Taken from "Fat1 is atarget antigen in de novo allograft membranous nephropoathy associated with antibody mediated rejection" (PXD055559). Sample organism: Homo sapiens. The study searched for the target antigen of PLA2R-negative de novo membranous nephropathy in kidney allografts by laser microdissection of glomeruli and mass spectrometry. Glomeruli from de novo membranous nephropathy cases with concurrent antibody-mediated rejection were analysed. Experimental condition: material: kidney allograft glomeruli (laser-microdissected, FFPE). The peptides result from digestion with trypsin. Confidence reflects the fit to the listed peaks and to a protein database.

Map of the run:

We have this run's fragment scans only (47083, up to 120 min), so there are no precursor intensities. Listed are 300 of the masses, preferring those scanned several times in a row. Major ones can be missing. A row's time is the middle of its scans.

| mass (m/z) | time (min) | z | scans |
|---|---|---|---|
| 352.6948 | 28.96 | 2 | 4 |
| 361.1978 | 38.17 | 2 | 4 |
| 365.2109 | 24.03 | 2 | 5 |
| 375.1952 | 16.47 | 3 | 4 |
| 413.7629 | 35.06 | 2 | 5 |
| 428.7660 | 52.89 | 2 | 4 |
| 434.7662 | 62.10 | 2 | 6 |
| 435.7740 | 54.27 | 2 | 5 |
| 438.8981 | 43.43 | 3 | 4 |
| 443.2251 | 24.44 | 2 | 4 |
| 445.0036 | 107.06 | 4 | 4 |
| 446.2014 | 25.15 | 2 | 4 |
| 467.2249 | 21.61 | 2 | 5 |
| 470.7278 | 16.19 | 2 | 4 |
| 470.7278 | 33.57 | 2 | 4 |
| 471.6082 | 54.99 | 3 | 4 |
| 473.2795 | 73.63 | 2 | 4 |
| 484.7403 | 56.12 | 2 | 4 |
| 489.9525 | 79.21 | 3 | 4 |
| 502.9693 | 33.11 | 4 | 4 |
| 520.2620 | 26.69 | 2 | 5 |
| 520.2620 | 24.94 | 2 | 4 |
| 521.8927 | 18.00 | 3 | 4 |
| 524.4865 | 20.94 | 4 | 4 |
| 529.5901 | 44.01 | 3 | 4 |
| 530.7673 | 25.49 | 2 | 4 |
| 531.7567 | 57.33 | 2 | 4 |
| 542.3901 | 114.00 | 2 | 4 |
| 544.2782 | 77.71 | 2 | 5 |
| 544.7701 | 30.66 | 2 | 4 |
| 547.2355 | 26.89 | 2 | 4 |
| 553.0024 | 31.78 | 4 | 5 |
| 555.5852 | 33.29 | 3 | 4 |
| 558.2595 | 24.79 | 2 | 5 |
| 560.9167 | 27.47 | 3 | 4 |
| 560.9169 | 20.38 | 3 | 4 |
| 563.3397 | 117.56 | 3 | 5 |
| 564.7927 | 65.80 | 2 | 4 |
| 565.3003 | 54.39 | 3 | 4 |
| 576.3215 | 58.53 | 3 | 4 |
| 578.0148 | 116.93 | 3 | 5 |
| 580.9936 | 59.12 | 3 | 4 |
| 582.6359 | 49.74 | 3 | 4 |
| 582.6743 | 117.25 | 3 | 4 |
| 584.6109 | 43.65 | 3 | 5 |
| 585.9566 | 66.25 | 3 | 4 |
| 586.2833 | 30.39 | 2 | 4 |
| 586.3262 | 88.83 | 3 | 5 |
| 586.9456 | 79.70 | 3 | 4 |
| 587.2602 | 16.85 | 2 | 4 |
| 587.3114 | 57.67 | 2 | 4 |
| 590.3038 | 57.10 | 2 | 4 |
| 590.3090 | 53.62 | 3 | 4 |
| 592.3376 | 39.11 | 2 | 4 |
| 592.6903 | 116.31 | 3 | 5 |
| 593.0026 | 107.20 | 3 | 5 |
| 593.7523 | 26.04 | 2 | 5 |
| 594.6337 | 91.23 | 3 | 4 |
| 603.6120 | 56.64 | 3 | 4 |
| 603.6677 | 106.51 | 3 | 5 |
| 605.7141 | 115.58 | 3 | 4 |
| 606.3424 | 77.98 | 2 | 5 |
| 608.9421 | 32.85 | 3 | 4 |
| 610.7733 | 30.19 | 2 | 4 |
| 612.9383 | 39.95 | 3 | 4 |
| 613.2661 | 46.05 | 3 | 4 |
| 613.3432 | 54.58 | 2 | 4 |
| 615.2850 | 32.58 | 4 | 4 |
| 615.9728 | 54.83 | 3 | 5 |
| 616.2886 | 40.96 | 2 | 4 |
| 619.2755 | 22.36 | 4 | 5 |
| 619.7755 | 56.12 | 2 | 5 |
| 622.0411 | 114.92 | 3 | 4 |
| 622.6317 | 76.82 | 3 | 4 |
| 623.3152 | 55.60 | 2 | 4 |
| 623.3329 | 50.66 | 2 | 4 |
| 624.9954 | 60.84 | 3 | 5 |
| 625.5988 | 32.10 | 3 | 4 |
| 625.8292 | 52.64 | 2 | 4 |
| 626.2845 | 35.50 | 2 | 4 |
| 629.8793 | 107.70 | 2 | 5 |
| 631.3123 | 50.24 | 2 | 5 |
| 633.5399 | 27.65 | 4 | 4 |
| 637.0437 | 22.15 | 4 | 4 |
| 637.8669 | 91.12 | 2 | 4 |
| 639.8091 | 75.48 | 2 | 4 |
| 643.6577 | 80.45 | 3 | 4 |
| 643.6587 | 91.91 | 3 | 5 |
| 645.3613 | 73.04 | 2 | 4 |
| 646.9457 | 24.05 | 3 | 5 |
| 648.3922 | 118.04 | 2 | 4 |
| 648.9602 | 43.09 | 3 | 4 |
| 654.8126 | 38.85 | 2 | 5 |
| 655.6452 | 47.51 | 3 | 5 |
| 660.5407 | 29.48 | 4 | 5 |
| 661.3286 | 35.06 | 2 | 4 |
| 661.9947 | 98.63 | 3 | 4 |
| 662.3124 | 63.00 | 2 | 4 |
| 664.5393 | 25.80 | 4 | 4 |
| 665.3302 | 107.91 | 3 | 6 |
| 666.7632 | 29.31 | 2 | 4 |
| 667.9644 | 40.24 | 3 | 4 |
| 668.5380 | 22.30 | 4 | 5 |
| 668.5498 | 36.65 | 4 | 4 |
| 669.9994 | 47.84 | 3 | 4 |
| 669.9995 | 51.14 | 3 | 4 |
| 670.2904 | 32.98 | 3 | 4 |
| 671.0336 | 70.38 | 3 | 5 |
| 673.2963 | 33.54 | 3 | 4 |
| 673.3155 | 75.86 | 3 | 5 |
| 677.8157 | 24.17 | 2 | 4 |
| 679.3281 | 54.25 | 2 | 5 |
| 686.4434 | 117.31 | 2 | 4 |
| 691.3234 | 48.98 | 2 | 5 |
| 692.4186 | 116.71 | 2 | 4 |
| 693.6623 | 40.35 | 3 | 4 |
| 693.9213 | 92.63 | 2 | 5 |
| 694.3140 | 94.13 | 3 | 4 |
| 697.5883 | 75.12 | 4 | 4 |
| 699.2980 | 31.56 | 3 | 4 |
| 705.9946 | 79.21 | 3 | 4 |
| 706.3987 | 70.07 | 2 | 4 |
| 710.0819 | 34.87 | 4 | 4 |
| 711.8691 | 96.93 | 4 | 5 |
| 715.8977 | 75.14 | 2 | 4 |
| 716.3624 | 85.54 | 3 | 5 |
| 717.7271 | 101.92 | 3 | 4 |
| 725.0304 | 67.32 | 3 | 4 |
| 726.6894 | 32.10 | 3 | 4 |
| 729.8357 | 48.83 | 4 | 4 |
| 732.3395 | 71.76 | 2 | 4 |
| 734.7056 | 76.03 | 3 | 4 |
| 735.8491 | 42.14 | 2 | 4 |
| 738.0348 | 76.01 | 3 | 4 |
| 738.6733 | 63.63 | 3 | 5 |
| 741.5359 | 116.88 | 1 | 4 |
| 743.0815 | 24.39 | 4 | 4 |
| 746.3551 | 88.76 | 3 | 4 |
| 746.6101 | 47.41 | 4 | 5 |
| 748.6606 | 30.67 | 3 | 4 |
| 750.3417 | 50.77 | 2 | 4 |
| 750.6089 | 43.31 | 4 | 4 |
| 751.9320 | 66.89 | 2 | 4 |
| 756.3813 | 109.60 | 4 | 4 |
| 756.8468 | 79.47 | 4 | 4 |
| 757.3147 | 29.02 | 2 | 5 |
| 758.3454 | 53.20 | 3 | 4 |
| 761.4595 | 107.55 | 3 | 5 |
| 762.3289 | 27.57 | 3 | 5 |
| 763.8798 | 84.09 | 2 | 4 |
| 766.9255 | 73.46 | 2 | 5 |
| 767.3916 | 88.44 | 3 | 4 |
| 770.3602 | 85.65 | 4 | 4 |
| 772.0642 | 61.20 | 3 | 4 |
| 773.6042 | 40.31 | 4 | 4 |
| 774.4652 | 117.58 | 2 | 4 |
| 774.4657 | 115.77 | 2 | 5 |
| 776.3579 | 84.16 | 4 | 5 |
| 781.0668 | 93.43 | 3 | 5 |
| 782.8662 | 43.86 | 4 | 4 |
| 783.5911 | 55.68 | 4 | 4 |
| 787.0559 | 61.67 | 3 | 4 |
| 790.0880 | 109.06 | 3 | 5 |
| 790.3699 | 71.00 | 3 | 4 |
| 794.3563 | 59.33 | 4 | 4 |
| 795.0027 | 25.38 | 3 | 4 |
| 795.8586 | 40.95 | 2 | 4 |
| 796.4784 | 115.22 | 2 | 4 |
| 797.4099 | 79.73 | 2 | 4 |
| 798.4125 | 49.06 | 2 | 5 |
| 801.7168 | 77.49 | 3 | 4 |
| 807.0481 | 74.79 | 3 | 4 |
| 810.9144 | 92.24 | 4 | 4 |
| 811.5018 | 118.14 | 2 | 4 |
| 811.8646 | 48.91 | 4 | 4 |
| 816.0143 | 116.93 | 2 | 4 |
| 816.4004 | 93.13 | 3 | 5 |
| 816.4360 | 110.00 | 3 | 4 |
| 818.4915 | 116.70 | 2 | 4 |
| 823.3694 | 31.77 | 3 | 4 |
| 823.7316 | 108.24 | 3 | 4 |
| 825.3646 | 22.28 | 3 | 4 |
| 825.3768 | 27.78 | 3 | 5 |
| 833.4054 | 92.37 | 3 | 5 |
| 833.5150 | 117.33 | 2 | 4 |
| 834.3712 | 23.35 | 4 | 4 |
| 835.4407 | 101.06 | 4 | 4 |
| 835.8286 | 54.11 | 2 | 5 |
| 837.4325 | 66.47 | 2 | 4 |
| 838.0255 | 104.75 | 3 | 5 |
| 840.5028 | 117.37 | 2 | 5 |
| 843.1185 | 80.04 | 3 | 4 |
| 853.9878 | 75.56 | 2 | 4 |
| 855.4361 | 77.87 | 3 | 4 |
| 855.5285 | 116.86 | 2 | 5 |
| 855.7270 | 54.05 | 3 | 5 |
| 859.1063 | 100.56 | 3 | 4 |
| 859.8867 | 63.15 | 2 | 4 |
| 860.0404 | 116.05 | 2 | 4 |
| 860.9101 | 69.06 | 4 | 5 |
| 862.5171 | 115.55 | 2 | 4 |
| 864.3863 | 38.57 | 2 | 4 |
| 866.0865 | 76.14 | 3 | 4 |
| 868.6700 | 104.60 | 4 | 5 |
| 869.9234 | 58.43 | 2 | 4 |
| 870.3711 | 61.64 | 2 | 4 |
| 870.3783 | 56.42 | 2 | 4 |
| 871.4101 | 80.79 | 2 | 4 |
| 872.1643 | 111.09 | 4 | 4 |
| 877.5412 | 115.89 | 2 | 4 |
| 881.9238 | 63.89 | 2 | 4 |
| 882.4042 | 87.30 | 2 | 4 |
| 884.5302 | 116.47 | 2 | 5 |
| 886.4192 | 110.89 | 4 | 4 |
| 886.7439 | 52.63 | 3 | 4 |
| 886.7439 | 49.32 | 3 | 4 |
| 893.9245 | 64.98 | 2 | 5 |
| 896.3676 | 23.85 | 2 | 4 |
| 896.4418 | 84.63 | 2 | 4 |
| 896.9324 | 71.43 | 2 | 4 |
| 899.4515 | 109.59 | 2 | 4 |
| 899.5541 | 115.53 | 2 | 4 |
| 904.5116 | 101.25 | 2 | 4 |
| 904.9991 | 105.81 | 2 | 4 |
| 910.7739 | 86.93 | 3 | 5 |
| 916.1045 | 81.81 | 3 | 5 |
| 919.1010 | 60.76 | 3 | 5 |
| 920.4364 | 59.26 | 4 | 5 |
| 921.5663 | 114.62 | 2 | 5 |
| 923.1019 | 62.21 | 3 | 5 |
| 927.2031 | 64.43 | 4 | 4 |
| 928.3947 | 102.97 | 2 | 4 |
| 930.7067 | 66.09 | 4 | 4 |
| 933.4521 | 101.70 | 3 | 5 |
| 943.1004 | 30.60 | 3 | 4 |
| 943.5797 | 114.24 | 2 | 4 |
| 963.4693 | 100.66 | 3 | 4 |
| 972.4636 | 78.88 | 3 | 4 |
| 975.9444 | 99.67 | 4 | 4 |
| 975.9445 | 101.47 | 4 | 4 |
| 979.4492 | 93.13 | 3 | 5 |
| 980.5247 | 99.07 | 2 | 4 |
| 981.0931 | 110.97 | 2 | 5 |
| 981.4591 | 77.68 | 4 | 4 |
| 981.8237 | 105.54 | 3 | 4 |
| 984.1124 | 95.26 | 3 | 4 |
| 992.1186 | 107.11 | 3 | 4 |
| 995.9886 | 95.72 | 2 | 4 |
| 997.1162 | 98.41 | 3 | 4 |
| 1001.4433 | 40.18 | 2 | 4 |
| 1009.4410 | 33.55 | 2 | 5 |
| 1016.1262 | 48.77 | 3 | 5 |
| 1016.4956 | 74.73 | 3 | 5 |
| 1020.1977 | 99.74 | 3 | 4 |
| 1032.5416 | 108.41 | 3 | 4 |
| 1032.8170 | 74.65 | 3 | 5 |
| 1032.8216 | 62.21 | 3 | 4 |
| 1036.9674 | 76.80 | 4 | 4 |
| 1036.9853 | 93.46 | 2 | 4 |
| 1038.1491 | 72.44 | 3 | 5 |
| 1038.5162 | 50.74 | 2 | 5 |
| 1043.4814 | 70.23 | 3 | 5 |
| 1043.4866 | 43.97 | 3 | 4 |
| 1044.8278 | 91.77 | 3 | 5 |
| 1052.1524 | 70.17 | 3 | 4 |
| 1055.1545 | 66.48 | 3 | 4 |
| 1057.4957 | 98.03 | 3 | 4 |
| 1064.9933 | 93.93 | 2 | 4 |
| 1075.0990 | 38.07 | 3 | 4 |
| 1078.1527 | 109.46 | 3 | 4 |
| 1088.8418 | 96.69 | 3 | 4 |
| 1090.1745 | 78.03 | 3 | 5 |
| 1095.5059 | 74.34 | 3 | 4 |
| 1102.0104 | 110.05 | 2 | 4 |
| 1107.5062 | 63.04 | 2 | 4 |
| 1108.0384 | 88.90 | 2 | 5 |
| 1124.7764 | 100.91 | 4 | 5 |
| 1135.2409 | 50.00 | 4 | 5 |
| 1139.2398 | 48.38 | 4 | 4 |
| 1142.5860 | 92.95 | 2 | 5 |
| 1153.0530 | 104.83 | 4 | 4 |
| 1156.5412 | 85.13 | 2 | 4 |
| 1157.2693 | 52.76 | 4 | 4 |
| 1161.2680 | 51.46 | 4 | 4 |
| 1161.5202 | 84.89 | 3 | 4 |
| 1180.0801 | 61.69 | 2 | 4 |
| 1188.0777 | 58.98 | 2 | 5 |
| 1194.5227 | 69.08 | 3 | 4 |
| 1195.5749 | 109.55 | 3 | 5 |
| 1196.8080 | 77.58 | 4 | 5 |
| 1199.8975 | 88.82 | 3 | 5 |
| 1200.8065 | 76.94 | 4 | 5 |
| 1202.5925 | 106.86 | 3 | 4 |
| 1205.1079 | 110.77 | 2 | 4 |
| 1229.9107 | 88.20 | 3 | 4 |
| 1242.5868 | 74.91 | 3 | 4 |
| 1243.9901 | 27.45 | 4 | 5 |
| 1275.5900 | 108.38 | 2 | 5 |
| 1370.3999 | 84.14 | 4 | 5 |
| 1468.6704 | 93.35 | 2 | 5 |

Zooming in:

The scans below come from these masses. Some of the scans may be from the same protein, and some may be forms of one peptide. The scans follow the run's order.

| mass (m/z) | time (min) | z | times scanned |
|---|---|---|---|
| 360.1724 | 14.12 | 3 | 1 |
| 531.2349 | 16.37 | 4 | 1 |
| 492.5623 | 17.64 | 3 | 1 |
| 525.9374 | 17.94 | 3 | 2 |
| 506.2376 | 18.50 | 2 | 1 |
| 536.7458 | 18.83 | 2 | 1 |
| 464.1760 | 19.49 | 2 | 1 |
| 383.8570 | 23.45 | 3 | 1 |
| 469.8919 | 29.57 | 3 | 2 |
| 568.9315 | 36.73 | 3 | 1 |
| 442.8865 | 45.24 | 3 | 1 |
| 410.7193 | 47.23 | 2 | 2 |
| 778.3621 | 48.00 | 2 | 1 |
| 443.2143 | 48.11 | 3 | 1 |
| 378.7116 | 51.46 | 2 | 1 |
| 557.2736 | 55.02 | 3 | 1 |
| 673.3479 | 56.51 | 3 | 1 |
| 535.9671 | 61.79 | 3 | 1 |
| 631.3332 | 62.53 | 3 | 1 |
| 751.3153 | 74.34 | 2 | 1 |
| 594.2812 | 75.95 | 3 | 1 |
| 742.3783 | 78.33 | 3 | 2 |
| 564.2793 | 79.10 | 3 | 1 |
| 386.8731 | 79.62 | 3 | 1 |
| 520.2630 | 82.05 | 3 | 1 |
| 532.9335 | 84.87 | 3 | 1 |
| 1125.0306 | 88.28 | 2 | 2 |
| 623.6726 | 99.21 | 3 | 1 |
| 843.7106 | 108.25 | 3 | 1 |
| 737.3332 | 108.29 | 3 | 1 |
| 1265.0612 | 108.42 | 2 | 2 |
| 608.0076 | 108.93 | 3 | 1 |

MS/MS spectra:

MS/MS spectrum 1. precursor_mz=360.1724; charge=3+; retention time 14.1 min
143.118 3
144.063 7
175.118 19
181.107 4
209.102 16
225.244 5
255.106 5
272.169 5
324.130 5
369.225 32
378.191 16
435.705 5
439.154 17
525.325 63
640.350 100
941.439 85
First choice: HADDDRPPR
Confidence in the match: 99%
From: Eukaryotic translation initiation factor 3 subunit A (EIF3A, Q14152)
Peak annotations:
| m/z | ion |
|---|---|
| 175.118 | y1 |
| 272.169 | y2 |
| 369.225 | y3 |
| 525.325 | y4 |
| 640.350 | y5 |
| 378.191 | y6(2+) |
| 435.705 | y7(2+) |
| 941.439 | y8 |
| 209.102 | b2 |
| 324.130 | b3 |
| 439.154 | b4 |
| 181.107 | a2 |

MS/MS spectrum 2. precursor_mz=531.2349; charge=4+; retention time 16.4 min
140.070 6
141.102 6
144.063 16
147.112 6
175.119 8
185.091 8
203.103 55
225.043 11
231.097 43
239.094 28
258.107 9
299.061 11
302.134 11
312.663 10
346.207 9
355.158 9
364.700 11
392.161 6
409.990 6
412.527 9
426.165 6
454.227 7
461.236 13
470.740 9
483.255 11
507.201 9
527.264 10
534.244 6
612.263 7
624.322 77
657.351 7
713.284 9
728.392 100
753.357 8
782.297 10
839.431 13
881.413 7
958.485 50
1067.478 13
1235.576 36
First choice: STHTDGGGSSPAGEQEPSQHR
Confidence in the match: 90%
From: Papilin (PAPLN, O95428)
Peak annotations:
| m/z | ion |
|---|---|
| 175.119 | y1 |
| 527.264 | y4 |
| 624.322 | y5 |
| 312.663 | y5(2+) |
| 753.357 | y6 |
| 881.413 | y7 |
| 1067.478 | y9 |
| 534.244 | y9(2+) |
| 1235.576 | y11 |
| 412.527 | y11(3+) |
| 713.284 | b8 |
| 782.297 | b9-H2O |
| 258.107 | int. AGE |
| 355.158 | int. QEP |
| 612.263 | int. PAGEQE |

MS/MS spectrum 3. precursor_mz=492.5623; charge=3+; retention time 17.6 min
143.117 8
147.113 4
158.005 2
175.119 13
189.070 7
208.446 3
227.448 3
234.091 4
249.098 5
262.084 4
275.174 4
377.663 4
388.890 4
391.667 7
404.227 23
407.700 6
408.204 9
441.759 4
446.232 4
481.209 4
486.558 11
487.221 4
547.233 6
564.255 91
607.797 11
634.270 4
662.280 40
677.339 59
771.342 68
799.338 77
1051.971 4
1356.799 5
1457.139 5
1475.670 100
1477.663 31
First choice: C[+57.0215]TK[+14.0157]EEHLC[+57.0215]TQR
Confidence in the match: 60%
Close rivals: C[+57.0215]TKEE[+14.0157]HLC[+57.0215]TQR, 15%; C[+57.0215]TKE[+14.0157]EHLC[+57.0215]TQR, 15%
From: Isoform 2 of Tropomyosin alpha-3 chain (TPM3, P06753-2)
Peak annotations, assuming the first:
| m/z | ion |
|---|---|
| 175.119 | y1 |
| 404.227 | y3 |
| 564.255 | y4 |
| 677.339 | y5 |
| 407.700 | y6(2+) |
| 607.797 | y9(2+) |
| 262.084 | b2 |
| 662.280 | b5 |
| 799.338 | b6 |
| 547.233 | y4-NH3 |
| 234.091 | a2 |
| 771.342 | a6 |
| 486.558 | parent-H2O(3+) |
| 1475.670 | parent |

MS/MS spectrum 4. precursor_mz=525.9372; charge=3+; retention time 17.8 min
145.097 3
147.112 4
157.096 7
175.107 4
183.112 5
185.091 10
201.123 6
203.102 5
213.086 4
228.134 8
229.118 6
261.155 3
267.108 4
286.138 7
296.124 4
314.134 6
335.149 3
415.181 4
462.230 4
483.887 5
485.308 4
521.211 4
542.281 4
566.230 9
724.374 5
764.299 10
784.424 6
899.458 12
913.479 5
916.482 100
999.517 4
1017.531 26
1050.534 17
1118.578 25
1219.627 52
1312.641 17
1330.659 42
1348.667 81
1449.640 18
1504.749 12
First choice: AGVETTTPSK[+14.0157]QSNNK
Confidence in the match: 85%
From: Immunoglobulin lambda constant 2 (IGLC2, P0DOY2) (or a close relative)
Peak annotations:
| m/z | ion |
|---|---|
| 147.112 | y1 |
| 261.155 | y2 |
| 462.230 | y4 |
| 916.482 | y8 |
| 1017.531 | y9 |
| 1118.578 | y10 |
| 1219.627 | y11 |
| 1348.667 | y12 |
| 724.374 | y13(2+) |
| 1504.749 | y14 |
| 228.134 | b3 |
| 899.458 | y8-NH3 |
| 999.517 | y9-H2O |
| 1330.659 | y12-H2O |
| 157.096 | int. GV |
| 175.107 | int. TT-CO |
| 185.091 | int. PS |
| 201.123 | int. VE-CO |
| 203.102 | int. TT |
| 229.118 | int. VE |
| 286.138 | int. GVE |

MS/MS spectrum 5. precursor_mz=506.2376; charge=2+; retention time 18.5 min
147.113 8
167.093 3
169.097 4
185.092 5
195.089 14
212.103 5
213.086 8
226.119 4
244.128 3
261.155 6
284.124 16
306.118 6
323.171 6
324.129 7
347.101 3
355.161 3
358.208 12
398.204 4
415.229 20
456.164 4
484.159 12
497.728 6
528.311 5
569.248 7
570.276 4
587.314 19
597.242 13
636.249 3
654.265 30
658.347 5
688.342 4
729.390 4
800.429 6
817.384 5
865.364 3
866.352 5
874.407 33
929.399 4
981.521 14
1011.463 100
First choice: HGEC[+57.0215]IGPNK
Confidence in the match: 99%
From: Nephronectin (NPNT, Q6UXI9)
Peak annotations:
| m/z | ion |
|---|---|
| 147.113 | y1 |
| 261.155 | y2 |
| 358.208 | y3 |
| 415.229 | y4 |
| 528.311 | y5 |
| 688.342 | y6 |
| 817.384 | y7 |
| 874.407 | y8 |
| 195.089 | b2 |
| 324.129 | b3 |
| 484.159 | b4 |
| 597.242 | b5 |
| 654.265 | b6 |
| 865.364 | b8 |
| 244.128 | y2-NH3 |
| 398.204 | y4-NH3 |
| 306.118 | b3-H2O |
| 636.249 | b6-H2O |
| 167.093 | a2 |
| 456.164 | a4 |
| 569.248 | a5 |
| 497.728 | parent-NH3(2+) |
| 1011.463 | parent |
| 212.103 | int. PN |
| 347.101 | int. GEC[+57.0215] |

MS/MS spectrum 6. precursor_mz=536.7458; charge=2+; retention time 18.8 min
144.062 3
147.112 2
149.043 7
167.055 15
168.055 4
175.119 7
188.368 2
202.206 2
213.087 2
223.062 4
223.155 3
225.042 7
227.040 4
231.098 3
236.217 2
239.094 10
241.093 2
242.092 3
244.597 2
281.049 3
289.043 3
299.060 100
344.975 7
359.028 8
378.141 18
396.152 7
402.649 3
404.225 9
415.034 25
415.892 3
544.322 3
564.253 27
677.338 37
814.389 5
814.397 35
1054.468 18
First choice: EEHLC[+57.0215]TQR
Confidence in the match: 99%
From: Isoform 2 of Tropomyosin alpha-3 chain (TPM3, P06753-2)
Peak annotations:
| m/z | ion |
|---|---|
| 175.119 | y1 |
| 404.225 | y3 |
| 564.253 | y4 |
| 677.338 | y5 |
| 814.397 | y6 |
| 396.152 | b3 |
| 378.141 | b3-H2O |
| 231.098 | a2 |

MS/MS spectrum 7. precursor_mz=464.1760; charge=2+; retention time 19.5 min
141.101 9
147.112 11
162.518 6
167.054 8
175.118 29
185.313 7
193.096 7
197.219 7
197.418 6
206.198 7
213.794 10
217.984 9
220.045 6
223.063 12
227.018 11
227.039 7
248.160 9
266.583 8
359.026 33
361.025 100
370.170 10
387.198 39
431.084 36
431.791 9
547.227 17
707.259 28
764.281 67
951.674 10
First choice: YGC[+57.0215]C[+57.0215]PDR
Confidence in the match: 99%
From: Papilin (PAPLN, O95428)
Peak annotations:
| m/z | ion |
|---|---|
| 175.118 | y1 |
| 387.198 | y3 |
| 547.227 | y4 |
| 707.259 | y5 |
| 764.281 | y6 |
| 370.170 | y3-NH3 |
| 193.096 | a2 |

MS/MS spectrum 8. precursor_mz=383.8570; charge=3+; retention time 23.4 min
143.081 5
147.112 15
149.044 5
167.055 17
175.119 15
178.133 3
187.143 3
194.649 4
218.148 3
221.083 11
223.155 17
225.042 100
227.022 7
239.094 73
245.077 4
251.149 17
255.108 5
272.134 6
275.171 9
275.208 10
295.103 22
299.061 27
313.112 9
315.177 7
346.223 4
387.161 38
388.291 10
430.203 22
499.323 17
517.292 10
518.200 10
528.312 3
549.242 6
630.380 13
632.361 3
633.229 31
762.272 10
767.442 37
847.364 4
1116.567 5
First choice: DRDMDELKK
Confidence in the match: 99%
From: Sodium/potassium-transporting ATPase subunit alpha-1 (ATP1A1, P05023)
Peak annotations:
| m/z | ion |
|---|---|
| 147.112 | y1 |
| 275.208 | y2 |
| 388.291 | y3 |
| 194.649 | y3(2+) |
| 632.361 | y5 |
| 272.134 | b2 |
| 387.161 | b3 |
| 518.200 | b4 |
| 633.229 | b5 |
| 762.272 | b6 |
| 499.323 | y4-H2O |
| 255.108 | b2-NH3 |

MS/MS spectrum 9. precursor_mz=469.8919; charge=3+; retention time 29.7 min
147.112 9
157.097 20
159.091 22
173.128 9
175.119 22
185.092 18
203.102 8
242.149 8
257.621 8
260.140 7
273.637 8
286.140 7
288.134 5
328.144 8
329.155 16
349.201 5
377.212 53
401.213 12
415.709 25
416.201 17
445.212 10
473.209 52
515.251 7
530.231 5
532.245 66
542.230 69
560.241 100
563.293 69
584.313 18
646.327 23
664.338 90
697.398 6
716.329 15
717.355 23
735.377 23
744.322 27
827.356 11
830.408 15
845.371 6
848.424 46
First choice: RGDSGSP[+15.9949]ATWTTR
Confidence in the match: 90%
From: Collagen alpha-3(IV) chain (COL4A3, Q01955)
Peak annotations:
| m/z | ion |
|---|---|
| 175.119 | y1 |
| 377.212 | y3 |
| 563.293 | y4 |
| 664.338 | y5 |
| 735.377 | y6 |
| 848.424 | y7 |
| 329.155 | b3 |
| 473.209 | b5 |
| 560.241 | b6 |
| 744.322 | b8 |
| 845.371 | b9 |
| 273.637 | y4-NH3(2+) |
| 646.327 | y5-H2O |
| 830.408 | y7-H2O |
| 415.709 | y7-H2O(2+) |
| 416.201 | y7-NH3(2+) |
| 542.230 | b6-H2O |
| 328.144 | b7-H2O(2+) |
| 827.356 | b9-H2O |
| 445.212 | a5 |
| 532.245 | a6 |
| 716.329 | a8 |
| 157.097 | int. P[+15.9949]A-CO |
| 185.092 | int. P[+15.9949]A |
| 203.102 | int. TT |
| 260.140 | int. TW-CO |
| 286.140 | int. P[+15.9949]AT |
| 288.134 | int. TW |
| 159.091 | imm W |

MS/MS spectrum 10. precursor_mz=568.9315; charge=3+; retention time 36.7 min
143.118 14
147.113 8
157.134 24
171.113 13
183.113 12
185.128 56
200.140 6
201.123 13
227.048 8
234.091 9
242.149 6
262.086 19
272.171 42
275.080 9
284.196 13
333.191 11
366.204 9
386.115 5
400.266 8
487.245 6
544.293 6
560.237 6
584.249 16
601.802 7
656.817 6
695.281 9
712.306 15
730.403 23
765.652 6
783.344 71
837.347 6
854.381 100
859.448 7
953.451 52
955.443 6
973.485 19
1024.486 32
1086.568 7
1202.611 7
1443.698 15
First choice: TC[+57.0215]NQDLNEC[+57.0215]GLKPR
Confidence in the match: 99%
From: Nephronectin (NPNT, Q6UXI9)
Peak annotations:
| m/z | ion |
|---|---|
| 272.171 | y2 |
| 400.266 | y3 |
| 730.403 | y6 |
| 859.448 | y7 |
| 973.485 | y8 |
| 487.245 | y8(2+) |
| 1086.568 | y9 |
| 1443.698 | y12 |
| 262.086 | b2 |
| 656.817 | y11-NH3(2+) |
| 234.091 | a2 |

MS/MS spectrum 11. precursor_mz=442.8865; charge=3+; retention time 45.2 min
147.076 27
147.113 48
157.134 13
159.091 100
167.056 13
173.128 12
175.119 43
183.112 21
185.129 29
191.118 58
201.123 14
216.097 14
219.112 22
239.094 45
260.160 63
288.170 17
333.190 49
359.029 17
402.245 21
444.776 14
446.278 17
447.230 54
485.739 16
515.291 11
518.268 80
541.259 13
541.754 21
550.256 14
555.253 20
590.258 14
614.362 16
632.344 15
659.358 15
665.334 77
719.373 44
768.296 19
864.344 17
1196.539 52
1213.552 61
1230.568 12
First choice: LNENHSGELWK
Confidence in the match: 99%
From: Scaffold protein ILK (ILK, Q13418)
Peak annotations:
| m/z | ion |
|---|---|
| 147.113 | y1 |
| 333.190 | y2 |
| 446.278 | y3 |
| 632.344 | y5 |
| 719.373 | y6 |
| 485.739 | y8(2+) |
| 550.256 | y9(2+) |
| 1213.552 | y10 |
| 541.259 | y9-H2O(2+) |
| 541.754 | y9-NH3(2+) |
| 1196.539 | y10-NH3 |
| 590.258 | b5-H2O |
| 864.344 | b8-NH3 |
| 159.091 | imm W |

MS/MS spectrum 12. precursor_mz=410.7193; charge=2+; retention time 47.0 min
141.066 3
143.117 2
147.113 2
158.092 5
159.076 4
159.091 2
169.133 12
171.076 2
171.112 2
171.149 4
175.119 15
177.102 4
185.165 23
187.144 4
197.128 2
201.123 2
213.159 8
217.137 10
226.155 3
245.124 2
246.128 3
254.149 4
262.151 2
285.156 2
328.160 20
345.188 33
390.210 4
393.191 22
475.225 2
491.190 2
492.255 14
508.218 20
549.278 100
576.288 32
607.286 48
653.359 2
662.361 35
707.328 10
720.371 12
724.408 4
First choice: GTLGFP[+15.9949]GR
Confidence in the match: 75%
From: Collagen alpha-3(IV) chain (COL4A3, Q01955), if the peptide is right
Peak annotations:
| m/z | ion |
|---|---|
| 175.119 | y1 |
| 345.188 | y3 |
| 492.255 | y4 |
| 549.278 | y5 |
| 662.361 | y6 |
| 159.076 | b2 |
| 158.092 | y1-NH3 |
| 328.160 | y3-NH3 |
| 475.225 | y4-NH3 |
| 141.066 | b2-H2O |
| 254.149 | b3-H2O |
| 143.117 | int. LG-CO |
| 171.076 | int. P[+15.9949]G |
| 171.112 | int. LG |

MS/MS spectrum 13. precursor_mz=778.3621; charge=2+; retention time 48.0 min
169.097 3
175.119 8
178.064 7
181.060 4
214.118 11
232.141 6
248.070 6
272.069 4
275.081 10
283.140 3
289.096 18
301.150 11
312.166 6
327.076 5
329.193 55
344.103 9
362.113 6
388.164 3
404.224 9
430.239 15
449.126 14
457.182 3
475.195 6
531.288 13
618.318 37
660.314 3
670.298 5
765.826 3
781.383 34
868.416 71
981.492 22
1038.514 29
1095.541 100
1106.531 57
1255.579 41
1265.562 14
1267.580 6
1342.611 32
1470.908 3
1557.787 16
First choice: GGVSC[+57.0215]GGLSYSTTPGR
Confidence in the match: 99%
From: Keratin, type II cuticular Hb5 (KRT85, P78386) (or a close relative), a common contaminant
Peak annotations:
| m/z | ion |
|---|---|
| 175.119 | y1 |
| 232.141 | y2 |
| 329.193 | y3 |
| 430.239 | y4 |
| 531.288 | y5 |
| 618.318 | y6 |
| 781.383 | y7 |
| 868.416 | y8 |
| 981.492 | y9 |
| 1038.514 | y10 |
| 1095.541 | y11 |
| 1255.579 | y12 |
| 1342.611 | y13 |
| 214.118 | b3 |
| 301.150 | b4 |
| 312.166 | y3-NH3 |
| 283.140 | b4-H2O |
| 670.298 | b8-H2O |
| 248.070 | int. SC[+57.0215] |
| 275.081 | int. C[+57.0215]GG |
| 362.113 | int. SC[+57.0215]GG |
| 388.164 | int. C[+57.0215]GGL |

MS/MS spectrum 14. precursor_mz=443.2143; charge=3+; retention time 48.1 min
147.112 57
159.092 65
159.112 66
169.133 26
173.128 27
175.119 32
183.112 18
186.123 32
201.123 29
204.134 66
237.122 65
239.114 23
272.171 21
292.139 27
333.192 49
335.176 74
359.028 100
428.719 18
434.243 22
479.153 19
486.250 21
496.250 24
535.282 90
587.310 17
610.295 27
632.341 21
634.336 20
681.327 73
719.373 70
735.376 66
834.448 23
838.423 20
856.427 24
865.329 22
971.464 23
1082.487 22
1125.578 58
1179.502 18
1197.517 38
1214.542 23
Against scan 11, the neutral mass is about 0.98 Da heavier. Recurring here: that scan's y1, y2, y5 and y6. Moved by the same mass: that scan's y10 to 1214.542.
First choice: LNEN[+0.9840]HSGELWK
Confidence in the match: 75%
Close rivals: LN[+0.9840]ENHSGELWK, 20%
From: Scaffold protein ILK (ILK, Q13418)
Peak annotations, assuming the first:
| m/z | ion |
|---|---|
| 147.112 | y1 |
| 333.192 | y2 |
| 632.341 | y5 |
| 719.373 | y6 |
| 856.427 | y7 |
| 428.719 | y7(2+) |
| 971.464 | y8 |
| 1214.542 | y10 |
| 838.423 | y7-H2O |
| 1082.487 | y9-H2O |
| 1197.517 | y10-NH3 |
| 865.329 | b8-NH3 |
| 159.092 | imm W |

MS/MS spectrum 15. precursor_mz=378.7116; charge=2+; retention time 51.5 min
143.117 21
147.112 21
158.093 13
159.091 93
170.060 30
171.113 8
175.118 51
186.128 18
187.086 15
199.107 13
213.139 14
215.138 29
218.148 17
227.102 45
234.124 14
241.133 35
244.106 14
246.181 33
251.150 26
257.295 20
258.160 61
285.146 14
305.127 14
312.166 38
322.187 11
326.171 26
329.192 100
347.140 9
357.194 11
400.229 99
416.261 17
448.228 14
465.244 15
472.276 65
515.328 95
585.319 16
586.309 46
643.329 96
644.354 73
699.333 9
First choice: LGWAPGR
Confidence in the match: 98%
From: Exocyst complex component 3-like protein 2 (EXOC3L2, Q2M3D2)
Peak annotations:
| m/z | ion |
|---|---|
| 175.118 | y1 |
| 329.192 | y3 |
| 400.229 | y4 |
| 586.309 | y5 |
| 643.329 | y6 |
| 171.113 | b2 |
| 357.194 | b3 |
| 158.093 | y1-NH3 |
| 312.166 | y3-NH3 |
| 285.146 | y5-NH3(2+) |
| 143.117 | a2 |
| 244.106 | int. GW |
| 159.091 | imm W |

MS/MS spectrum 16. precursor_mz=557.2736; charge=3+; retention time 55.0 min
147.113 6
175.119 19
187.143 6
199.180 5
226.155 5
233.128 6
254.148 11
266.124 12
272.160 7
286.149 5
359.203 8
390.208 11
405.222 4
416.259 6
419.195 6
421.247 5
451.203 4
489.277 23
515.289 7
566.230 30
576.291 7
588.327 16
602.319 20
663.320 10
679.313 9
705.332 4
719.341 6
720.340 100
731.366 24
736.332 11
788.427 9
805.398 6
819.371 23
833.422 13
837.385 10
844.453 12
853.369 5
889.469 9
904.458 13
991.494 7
First choice: AH[+57.0215]GQDLGTLGSC[+57.0215]LQR
Confidence in the match: 40%
Close rivals: [+57.0215]-AHGQDLGTLGSC[+57.0215]LQR, 30%
From: Collagen alpha-3(IV) chain (COL4A3, Q01955), if the peptide is right
Peak annotations, assuming the first:
| m/z | ion |
|---|---|
| 175.119 | y1 |
| 416.259 | y3 |
| 576.291 | y4 |
| 663.320 | y5 |
| 720.340 | y6 |
| 833.422 | y7 |
| 991.494 | y9 |
| 266.124 | b2 |
| 451.203 | b4 |
| 566.230 | b5 |
| 679.313 | b6 |
| 736.332 | b7 |
| 837.385 | b8 |
| 419.195 | b8(2+) |
| 286.149 | y2-NH3 |
| 819.371 | b8-H2O |
| 254.148 | int. LGT-H2O |
| 272.160 | int. LGT |

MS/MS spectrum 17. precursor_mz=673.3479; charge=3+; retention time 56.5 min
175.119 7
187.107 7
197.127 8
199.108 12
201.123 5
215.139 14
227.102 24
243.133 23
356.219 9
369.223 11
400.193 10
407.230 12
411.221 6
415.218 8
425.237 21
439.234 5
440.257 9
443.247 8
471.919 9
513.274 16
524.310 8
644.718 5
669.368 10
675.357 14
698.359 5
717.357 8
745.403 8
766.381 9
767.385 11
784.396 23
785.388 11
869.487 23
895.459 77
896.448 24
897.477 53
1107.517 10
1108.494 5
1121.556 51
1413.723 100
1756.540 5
First choice: RQDLPSSLPEPETQAPPR
Confidence in the match: 99%
From: Protein phosphatase 1F (PPM1F, P49593)
Peak annotations:
| m/z | ion |
|---|---|
| 175.119 | y1 |
| 369.223 | y3 |
| 440.257 | y4 |
| 669.368 | y6 |
| 895.459 | y8 |
| 1121.556 | y10 |
| 400.193 | b3 |
| 513.274 | b4 |
| 784.396 | b7 |
| 897.477 | b8 |
| 439.234 | y8-H2O(2+) |
| 766.381 | b7-H2O |
| 717.357 | b13-NH3(2+) |
| 869.487 | a8 |
| 199.108 | int. PE-CO |
| 201.123 | int. SL |
| 227.102 | int. PE |

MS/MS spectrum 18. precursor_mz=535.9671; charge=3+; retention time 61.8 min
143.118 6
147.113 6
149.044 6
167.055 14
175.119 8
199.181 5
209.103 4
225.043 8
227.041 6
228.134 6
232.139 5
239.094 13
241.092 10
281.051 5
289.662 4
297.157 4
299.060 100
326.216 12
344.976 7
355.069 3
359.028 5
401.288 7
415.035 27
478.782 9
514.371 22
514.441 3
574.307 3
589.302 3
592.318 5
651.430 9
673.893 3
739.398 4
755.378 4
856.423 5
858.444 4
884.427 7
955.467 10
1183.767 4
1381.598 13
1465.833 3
First choice: RPGPPSYEAHLLLR
Confidence in the match: 99%
From: Dendrin (DDN, O94850)
Peak annotations:
| m/z | ion |
|---|---|
| 175.119 | y1 |
| 401.288 | y3 |
| 514.371 | y4 |
| 651.430 | y5 |
| 326.216 | y5(2+) |
| 592.318 | b6 |
| 755.378 | b7 |
| 884.427 | b8 |
| 955.467 | b9 |
| 574.307 | b6-H2O |

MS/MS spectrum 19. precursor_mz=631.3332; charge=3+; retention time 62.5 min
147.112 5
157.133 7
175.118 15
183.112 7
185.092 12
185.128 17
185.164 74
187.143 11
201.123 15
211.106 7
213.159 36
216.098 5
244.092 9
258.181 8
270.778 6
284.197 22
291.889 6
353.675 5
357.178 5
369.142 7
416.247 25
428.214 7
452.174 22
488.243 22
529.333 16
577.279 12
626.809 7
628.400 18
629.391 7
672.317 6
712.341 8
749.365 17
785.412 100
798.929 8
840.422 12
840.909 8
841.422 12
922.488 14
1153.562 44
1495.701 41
First choice: VIAINEVGSSHPSLPSER
Confidence in the match: 99%
From: Neurofascin (NFASC, O94856)
Peak annotations:
| m/z | ion |
|---|---|
| 175.118 | y1 |
| 488.243 | y4 |
| 785.412 | y7 |
| 922.488 | y8 |
| 1153.562 | y11 |
| 577.279 | y11(2+) |
| 626.809 | y12(2+) |
| 1495.701 | y14 |
| 840.422 | y16(2+) |
| 213.159 | b2 |
| 284.197 | b3 |
| 185.164 | a2 |
| 157.133 | int. IA-CO |
| 183.112 | int. SL-H2O |
| 185.092 | int. PS |
| 185.128 | int. IA |
| 201.123 | int. SL |
| 216.098 | int. NE-CO |
| 244.092 | int. NE |
| 357.178 | int. INE |
| 428.214 | int. AINE |

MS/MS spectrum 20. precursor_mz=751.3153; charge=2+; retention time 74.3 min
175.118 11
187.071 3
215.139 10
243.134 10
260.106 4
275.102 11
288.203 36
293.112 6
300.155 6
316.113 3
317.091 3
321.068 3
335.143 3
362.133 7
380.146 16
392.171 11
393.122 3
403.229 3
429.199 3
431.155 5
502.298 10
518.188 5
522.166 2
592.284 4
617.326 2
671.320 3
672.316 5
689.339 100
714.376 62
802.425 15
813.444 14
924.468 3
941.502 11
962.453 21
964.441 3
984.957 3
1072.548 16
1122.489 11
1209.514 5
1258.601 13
First choice: [+42.0106]-SYSC[+57.0215]C[+57.0215]LPSLGC[+57.0215]R
Confidence in the match: 99%
From: Keratin, type I cuticular Ha4 (KRT34, O76011) (or a close relative), a common contaminant
Peak annotations:
| m/z | ion |
|---|---|
| 175.118 | y1 |
| 392.171 | y3 |
| 592.284 | y5 |
| 689.339 | y6 |
| 802.425 | y7 |
| 962.453 | y8 |
| 1122.489 | y9 |
| 1209.514 | y10 |
| 293.112 | b2 |
| 380.146 | b3 |
| 672.316 | y6-NH3 |
| 275.102 | b2-H2O |
| 362.133 | b3-H2O |
| 522.166 | b4-H2O |
| 321.068 | int. C[+57.0215]C[+57.0215] |
Looks chimeric with: IEGEMQVPDVDIR/2 at m/z 750.87, with b2 243.134, y2 288.203, b3 300.155, y3 403.229, b4 429.199, y4 502.298, y5 617.326, y6 714.376, y7 813.444, y8 941.502, y9 1072.548, y11 1258.601

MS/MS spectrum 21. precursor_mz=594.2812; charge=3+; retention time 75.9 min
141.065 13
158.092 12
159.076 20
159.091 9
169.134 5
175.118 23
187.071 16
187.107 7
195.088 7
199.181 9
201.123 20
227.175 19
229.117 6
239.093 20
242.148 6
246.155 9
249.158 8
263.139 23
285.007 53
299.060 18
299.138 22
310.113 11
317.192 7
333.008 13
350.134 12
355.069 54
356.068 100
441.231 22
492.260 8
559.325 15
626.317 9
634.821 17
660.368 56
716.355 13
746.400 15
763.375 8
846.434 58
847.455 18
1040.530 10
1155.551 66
First choice: GEYYLN[+0.9840]GHWTIEAAR
Confidence in the match: 99%
From: Papilin (PAPLN, O95428)
Peak annotations:
| m/z | ion |
|---|---|
| 175.118 | y1 |
| 246.155 | y2 |
| 317.192 | y3 |
| 559.325 | y5 |
| 660.368 | y6 |
| 846.434 | y7 |
| 492.260 | y8(2+) |
| 1040.530 | y9 |
| 1155.551 | y10 |
| 634.821 | y11(2+) |
| 716.355 | y12(2+) |
| 187.071 | b2 |
| 350.134 | b3 |
| 158.092 | y1-NH3 |
| 626.317 | y11-NH3(2+) |
| 159.076 | a2 |
| 195.088 | int. GH |
| 201.123 | int. LN[+0.9840]-CO |
| 229.117 | int. LN[+0.9840] |
| 310.113 | int. N[+0.9840]GH |
| 159.091 | imm W |

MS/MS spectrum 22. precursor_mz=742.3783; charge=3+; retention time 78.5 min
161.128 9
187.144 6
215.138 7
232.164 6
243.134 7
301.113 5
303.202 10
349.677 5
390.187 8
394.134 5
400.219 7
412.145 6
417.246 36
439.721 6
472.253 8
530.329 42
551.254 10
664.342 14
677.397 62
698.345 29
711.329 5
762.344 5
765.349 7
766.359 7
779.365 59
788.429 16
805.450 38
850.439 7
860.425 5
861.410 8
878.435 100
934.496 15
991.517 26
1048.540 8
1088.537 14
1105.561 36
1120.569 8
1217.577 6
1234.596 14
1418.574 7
First choice: unassigned

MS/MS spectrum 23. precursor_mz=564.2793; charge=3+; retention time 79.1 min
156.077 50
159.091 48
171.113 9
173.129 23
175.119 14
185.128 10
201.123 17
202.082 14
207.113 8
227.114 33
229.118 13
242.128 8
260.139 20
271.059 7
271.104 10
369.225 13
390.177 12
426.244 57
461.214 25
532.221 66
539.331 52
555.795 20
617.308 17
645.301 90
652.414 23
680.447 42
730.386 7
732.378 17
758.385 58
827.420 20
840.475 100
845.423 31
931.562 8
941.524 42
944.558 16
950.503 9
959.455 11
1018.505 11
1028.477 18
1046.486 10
First choice: RDMELLSNSLAAYAH
Confidence in the match: 99%
From: Protein eva-1 homolog B (EVA1B, Q9NVM1)
Peak annotations:
| m/z | ion |
|---|---|
| 156.077 | y1 |
| 227.114 | y2 |
| 390.177 | y3 |
| 461.214 | y4 |
| 532.221 | b4 |
| 645.301 | b5 |
| 758.385 | b6 |
| 845.423 | b7 |
| 959.455 | b8 |
| 1046.486 | b9 |
| 1028.477 | b9-H2O |
| 617.308 | a5 |
| 730.386 | a6 |
| 173.129 | int. LS-CO |
| 185.128 | int. LA |
| 201.123 | int. LS |
| 202.082 | int. SN |

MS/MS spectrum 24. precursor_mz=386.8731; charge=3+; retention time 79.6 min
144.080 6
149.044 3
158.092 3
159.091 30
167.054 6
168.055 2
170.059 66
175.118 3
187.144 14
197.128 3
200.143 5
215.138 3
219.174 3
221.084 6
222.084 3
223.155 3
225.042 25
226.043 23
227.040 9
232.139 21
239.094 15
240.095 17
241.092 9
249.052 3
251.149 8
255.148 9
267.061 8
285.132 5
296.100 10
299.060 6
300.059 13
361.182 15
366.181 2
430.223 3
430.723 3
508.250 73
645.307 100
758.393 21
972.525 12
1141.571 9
First choice: WLTLHFEGR
Confidence in the match: 99%
From: Protein-glutamine gamma-glutamyltransferase 2 (TGM2, P21980)
Peak annotations:
| m/z | ion |
|---|---|
| 175.118 | y1 |
| 232.139 | y2 |
| 361.182 | y3 |
| 508.250 | y4 |
| 645.307 | y5 |
| 758.393 | y6 |
| 430.223 | y7(2+) |
| 972.525 | y8 |
| 158.092 | y1-NH3 |
| 187.144 | int. LT-CO |
| 197.128 | int. LT-H2O |
| 215.138 | int. LT |
| 223.155 | int. LH-CO |
| 251.149 | int. LH |
| 285.132 | int. HF |
| 159.091 | imm W |

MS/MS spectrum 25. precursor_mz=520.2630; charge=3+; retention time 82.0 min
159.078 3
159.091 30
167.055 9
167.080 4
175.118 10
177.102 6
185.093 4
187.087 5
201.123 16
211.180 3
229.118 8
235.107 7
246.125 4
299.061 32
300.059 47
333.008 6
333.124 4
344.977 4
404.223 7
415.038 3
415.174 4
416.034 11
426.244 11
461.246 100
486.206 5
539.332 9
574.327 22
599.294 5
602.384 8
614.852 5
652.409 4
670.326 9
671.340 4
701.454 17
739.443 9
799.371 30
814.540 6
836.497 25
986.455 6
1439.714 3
First choice: GYHGALAEWLGASAR
Confidence in the match: 99%
From: Exocyst complex component 3-like protein 2 (EXOC3L2, Q2M3D2)
Peak annotations:
| m/z | ion |
|---|---|
| 175.118 | y1 |
| 404.223 | y4 |
| 461.246 | y5 |
| 574.327 | y6 |
| 415.174 | b4 |
| 486.206 | b5 |
| 599.294 | b6 |
| 670.326 | b7 |
| 799.371 | b8 |
| 159.078 | int. AS |
| 159.091 | imm W |
Looks chimeric with: GFPSILGPPR/2 at m/z 520.80, with y4 426.244, y5 539.332, y6 652.409, y7 739.443, y8 836.497

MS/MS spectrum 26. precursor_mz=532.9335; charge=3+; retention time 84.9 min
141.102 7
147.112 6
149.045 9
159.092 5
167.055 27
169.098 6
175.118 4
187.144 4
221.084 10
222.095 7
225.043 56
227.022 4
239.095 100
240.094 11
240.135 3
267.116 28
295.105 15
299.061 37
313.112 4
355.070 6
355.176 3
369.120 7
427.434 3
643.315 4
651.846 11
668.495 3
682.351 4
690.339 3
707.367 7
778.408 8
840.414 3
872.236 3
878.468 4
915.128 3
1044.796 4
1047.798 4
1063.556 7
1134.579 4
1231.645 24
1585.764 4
First choice: MYAPAWVAPEALQK + a sodium ion in place of a proton (+21.982 Da) (site open)
Confidence in the match: 90%
From: Scaffold protein ILK (ILK, Q13418)
Peak annotations:
| m/z | ion |
|---|---|
| 147.112 | y1 |
| 707.367 | y6 |
| 778.408 | y7 |
| 1063.556 | y9 |
| 1134.579 | y10 |
| 1231.645 | y11 |
| 651.846 | y12(2+) |
| 295.105 | b2 |
| 690.339 | y6-NH3 |
| 267.116 | a2 |
| 240.135 | int. APA |
| 355.176 | int. PAW |
| 159.092 | imm W |

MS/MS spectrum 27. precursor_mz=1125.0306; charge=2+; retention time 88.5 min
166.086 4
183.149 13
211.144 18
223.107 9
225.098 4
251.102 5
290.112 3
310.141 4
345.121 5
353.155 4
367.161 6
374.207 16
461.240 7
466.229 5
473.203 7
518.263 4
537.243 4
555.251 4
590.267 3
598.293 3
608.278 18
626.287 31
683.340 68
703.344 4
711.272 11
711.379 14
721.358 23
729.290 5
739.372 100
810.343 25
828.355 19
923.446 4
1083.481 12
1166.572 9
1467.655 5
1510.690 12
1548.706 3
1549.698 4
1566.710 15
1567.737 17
First choice: HSQTTAIPSC[+57.0215]PEGTVPLYSGF
Confidence in the match: 99%
From: Collagen alpha-3(IV) chain (COL4A3, Q01955)
Peak annotations:
| m/z | ion |
|---|---|
| 166.086 | y1 |
| 223.107 | y2 |
| 310.141 | y3 |
| 473.203 | y4 |
| 683.340 | y6 |
| 1166.572 | y11 |
| 1510.690 | y14 |
| 225.098 | b2 |
| 353.155 | b3 |
| 555.251 | b5 |
| 626.287 | b6 |
| 739.372 | b7 |
| 923.446 | b9 |
| 1083.481 | b10 |
| 1467.655 | b14 |
| 1566.710 | b15 |
| 537.243 | b5-H2O |
| 608.278 | b6-H2O |
| 721.358 | b7-H2O |
| 1548.706 | b15-H2O |
| 1549.698 | b15-NH3 |
| 598.293 | a6 |
| 711.379 | a7 |
| 183.149 | int. IP-CO |
| 211.144 | int. IP |
| 251.102 | int. YS |
| 345.121 | int. PSC[+57.0215] |
| 374.207 | int. PLY |
| 461.240 | int. PLYS |
| 518.263 | int. PLYSG |

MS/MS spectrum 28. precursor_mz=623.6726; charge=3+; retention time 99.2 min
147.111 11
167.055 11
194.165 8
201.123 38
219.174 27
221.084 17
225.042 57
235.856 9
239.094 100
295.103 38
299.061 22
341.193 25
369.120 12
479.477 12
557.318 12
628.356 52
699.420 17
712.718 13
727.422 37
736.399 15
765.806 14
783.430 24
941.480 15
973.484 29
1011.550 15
First choice: RPFGVAVMDITDIIHGK
Confidence in the match: 99%
From: Dedicator of cytokinesis protein 5 (DOCK5, Q9H7D0)
Peak annotations:
| m/z | ion |
|---|---|
| 147.111 | y1 |
| 341.193 | y3 |
| 783.430 | y7 |
| 1011.550 | y9 |
| 557.318 | b5 |
| 628.356 | b6 |
| 727.422 | b7 |
| 973.484 | b9 |

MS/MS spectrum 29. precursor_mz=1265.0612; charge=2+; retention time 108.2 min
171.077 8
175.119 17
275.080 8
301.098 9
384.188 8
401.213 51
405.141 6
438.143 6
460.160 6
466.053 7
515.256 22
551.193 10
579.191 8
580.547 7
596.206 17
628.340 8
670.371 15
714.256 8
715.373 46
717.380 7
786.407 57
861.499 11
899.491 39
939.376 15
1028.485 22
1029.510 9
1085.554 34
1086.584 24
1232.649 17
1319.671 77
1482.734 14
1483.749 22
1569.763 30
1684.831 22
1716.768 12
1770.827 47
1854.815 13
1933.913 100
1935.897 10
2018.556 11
First choice: GTC[+57.0215]NYYSNSYSFWLASLNPER
Confidence in the match: 99%
From: Collagen alpha-3(IV) chain (COL4A3, Q01955)
Peak annotations:
| m/z | ion |
|---|---|
| 175.119 | y1 |
| 401.213 | y3 |
| 515.256 | y4 |
| 628.340 | y5 |
| 715.373 | y6 |
| 786.407 | y7 |
| 899.491 | y8 |
| 1232.649 | y10 |
| 1319.671 | y11 |
| 1482.734 | y12 |
| 1569.763 | y13 |
| 1770.827 | y15 |
| 1933.913 | y16 |
| 596.206 | b5 |
| 384.188 | y3-NH3 |
| 301.098 | b3-H2O |
| 579.191 | b5-NH3 |
| 275.080 | int. C[+57.0215]N |
| 438.143 | int. C[+57.0215]NY |
| 1483.749 | y12 M+1 |

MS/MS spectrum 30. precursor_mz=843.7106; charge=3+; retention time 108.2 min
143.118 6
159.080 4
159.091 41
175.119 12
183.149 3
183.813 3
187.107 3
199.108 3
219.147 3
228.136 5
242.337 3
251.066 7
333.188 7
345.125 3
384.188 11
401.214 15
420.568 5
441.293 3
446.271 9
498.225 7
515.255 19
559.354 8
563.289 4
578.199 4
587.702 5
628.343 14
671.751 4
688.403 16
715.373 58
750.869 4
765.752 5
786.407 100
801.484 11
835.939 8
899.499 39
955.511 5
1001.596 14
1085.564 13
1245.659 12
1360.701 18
Same neutral mass as scan 29, at another charge and at about the same time. The peaks in common include scan 29's y1, y3, y4, y5, y6, y7 and y8.
First choice: GTC[+57.0215]NYYSNSYSFWLASLNPER
Confidence in the match: 90%
From: Collagen alpha-3(IV) chain (COL4A3, Q01955)
Peak annotations:
| m/z | ion |
|---|---|
| 175.119 | y1 |
| 401.214 | y3 |
| 515.255 | y4 |
| 628.343 | y5 |
| 715.373 | y6 |
| 786.407 | y7 |
| 899.499 | y8 |
| 1085.564 | y9 |
| 384.188 | y3-NH3 |
| 498.225 | y4-NH3 |
| 578.199 | b5-H2O |
| 228.136 | int. LN |
| 159.091 | imm W |

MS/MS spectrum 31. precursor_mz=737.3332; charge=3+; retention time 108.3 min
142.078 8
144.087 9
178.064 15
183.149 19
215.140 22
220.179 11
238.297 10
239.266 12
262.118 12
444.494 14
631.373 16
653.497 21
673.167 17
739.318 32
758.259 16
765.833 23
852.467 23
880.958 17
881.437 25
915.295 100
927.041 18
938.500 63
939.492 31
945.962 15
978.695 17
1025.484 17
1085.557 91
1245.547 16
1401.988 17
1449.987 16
First choice: C[+57.0215]C[+57.0215]ESNLEPLFSGYIETLR + a sodium ion in place of a proton (+21.982 Da) (site open)
Confidence in the match: 40%
From: Keratin, type II cuticular Hb5 (KRT85, P78386) (or a close relative), a common contaminant, if the peptide is right
Peak annotations:
| m/z | ion |
|---|---|
| 631.373 | y5 |
| 938.500 | y8 |
| 1085.557 | y9 |
| 880.958 | y15(2+) |
| 1025.484 | y17(2+) |
| 915.295 | b7 |
| 215.140 | int. TL |

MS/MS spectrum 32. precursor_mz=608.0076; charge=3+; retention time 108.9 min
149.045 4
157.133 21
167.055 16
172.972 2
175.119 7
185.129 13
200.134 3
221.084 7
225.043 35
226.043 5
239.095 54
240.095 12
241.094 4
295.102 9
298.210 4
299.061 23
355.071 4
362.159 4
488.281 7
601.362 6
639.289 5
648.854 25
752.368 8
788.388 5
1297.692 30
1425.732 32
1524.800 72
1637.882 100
First choice: ALLVEPVINSYLLAER with a sodium ion in place of a proton (+21.982 Da); the site is not settled
Confidence in the match: 40%
From: Protein-glutamine gamma-glutamyltransferase 2 (TGM2, P21980), if the peptide is right
Peak annotations:
| m/z | ion |
|---|---|
| 175.119 | y1 |
| 488.281 | y4 |
| 601.362 | y5 |
| 1425.732 | y12 |
| 1524.800 | y13 |
| 1637.882 | y14 |
| 185.129 | b2 |
| 298.210 | b3 |
| 157.133 | a2 |

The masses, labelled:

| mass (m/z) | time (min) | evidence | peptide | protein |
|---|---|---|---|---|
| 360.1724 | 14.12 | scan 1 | HADDDRPPR | EIF3A |
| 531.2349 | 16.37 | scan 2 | STHTDGGGSSPAGEQEPSQHR | PAPLN |
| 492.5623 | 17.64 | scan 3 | C[+57.0215]TK[+14.0157]EEHLC[+57.0215]TQR (site uncertain) | TPM3 |
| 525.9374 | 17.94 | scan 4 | AGVETTTPSK[+14.0157]QSNNK | IGLC2 (or a close relative) |
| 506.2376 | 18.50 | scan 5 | HGEC[+57.0215]IGPNK | NPNT |
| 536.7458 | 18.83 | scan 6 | EEHLC[+57.0215]TQR | TPM3 |
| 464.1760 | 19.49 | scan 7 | YGC[+57.0215]C[+57.0215]PDR | PAPLN |
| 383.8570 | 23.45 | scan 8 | DRDMDELKK | ATP1A1 |
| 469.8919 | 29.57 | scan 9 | RGDSGSP[+15.9949]ATWTTR | COL4A3 |
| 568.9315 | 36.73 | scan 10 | TC[+57.0215]NQDLNEC[+57.0215]GLKPR | NPNT |
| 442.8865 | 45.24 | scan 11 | LNENHSGELWK | ILK |
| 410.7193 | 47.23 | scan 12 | GTLGFP[+15.9949]GR (uncertain) | COL4A3, if the peptide is right |
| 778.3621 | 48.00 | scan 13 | GGVSC[+57.0215]GGLSYSTTPGR | KRT85 (or a close relative), a contaminant |
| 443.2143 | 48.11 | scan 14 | LNEN[+0.9840]HSGELWK (site uncertain) | ILK |
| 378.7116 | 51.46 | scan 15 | LGWAPGR | EXOC3L2 |
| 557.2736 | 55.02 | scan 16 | AH[+57.0215]GQDLGTLGSC[+57.0215]LQR (only a guess) | COL4A3, if the peptide is right |
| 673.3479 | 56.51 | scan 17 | RQDLPSSLPEPETQAPPR | PPM1F |
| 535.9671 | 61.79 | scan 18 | RPGPPSYEAHLLLR | DDN |
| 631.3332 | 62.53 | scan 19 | VIAINEVGSSHPSLPSER | NFASC |
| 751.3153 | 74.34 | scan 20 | [+42.0106]-SYSC[+57.0215]C[+57.0215]LPSLGC[+57.0215]R | KRT34 (or a close relative), a contaminant |
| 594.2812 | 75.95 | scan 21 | GEYYLN[+0.9840]GHWTIEAAR | PAPLN |
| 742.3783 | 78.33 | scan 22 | unassigned | - |
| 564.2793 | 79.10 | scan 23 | RDMELLSNSLAAYAH | EVA1B |
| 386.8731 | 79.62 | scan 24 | WLTLHFEGR | TGM2 |
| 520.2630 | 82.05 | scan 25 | GYHGALAEWLGASAR | EXOC3L2 |
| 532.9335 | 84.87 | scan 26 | MYAPAWVAPEALQK with a sodium ion in place of a proton (+21.982 Da); the site is not settled | ILK |
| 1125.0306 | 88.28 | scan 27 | HSQTTAIPSC[+57.0215]PEGTVPLYSGF | COL4A3 |
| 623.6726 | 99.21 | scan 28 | RPFGVAVMDITDIIHGK | DOCK5 |
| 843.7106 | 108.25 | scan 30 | GTC[+57.0215]NYYSNSYSFWLASLNPER | COL4A3 |
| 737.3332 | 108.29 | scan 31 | C[+57.0215]C[+57.0215]ESNLEPLFSGYIETLR with a sodium ion in place of a proton (+21.982 Da) (unlocalised) (only a guess) | KRT85 (or a close relative), a contaminant, if the peptide is right |
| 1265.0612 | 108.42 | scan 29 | GTC[+57.0215]NYYSNSYSFWLASLNPER | COL4A3 |
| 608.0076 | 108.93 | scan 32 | ALLVEPVINSYLLAER, carrying a sodium ion in place of a proton (+21.982 Da) at an undetermined site (only a guess) | TGM2, if the peptide is right |

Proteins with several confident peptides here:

- Scans 2, 7 and 21: 3 peptides of Papilin (PAPLN, O95428). These scans cover residues 230-244, 663-669 and 822-842 of its 1278 residues.
- Scans 3 and 6: 2 peptides of Isoform 2 of Tropomyosin alpha-3 chain (TPM3, P06753-2). These scans cover residues 226-236 of its 248 residues.
- Scans 5 and 10: 2 peptides of Nephronectin (NPNT, Q6UXI9). These scans cover residues 66-74 and 85-98 of its 565 residues.
- Scans 9, 27, 29 and 30: 3 peptides of Collagen alpha-3(IV) chain (COL4A3, Q01955). These scans cover residues 1432-1444, 1451-1471 and 1620-1640 of its 1670 residues. Scans 12 and 16 may belong here too.
- Scans 11, 14 and 26: 2 peptides of Scaffold protein ILK (ILK, Q13418). These scans cover residues 199-209 and 350-363 of its 452 residues.
- Scans 15 and 25: 2 peptides of Exocyst complex component 3-like protein 2 (EXOC3L2, Q2M3D2). These scans cover residues 69-75 and 351-365 of its 802 residues.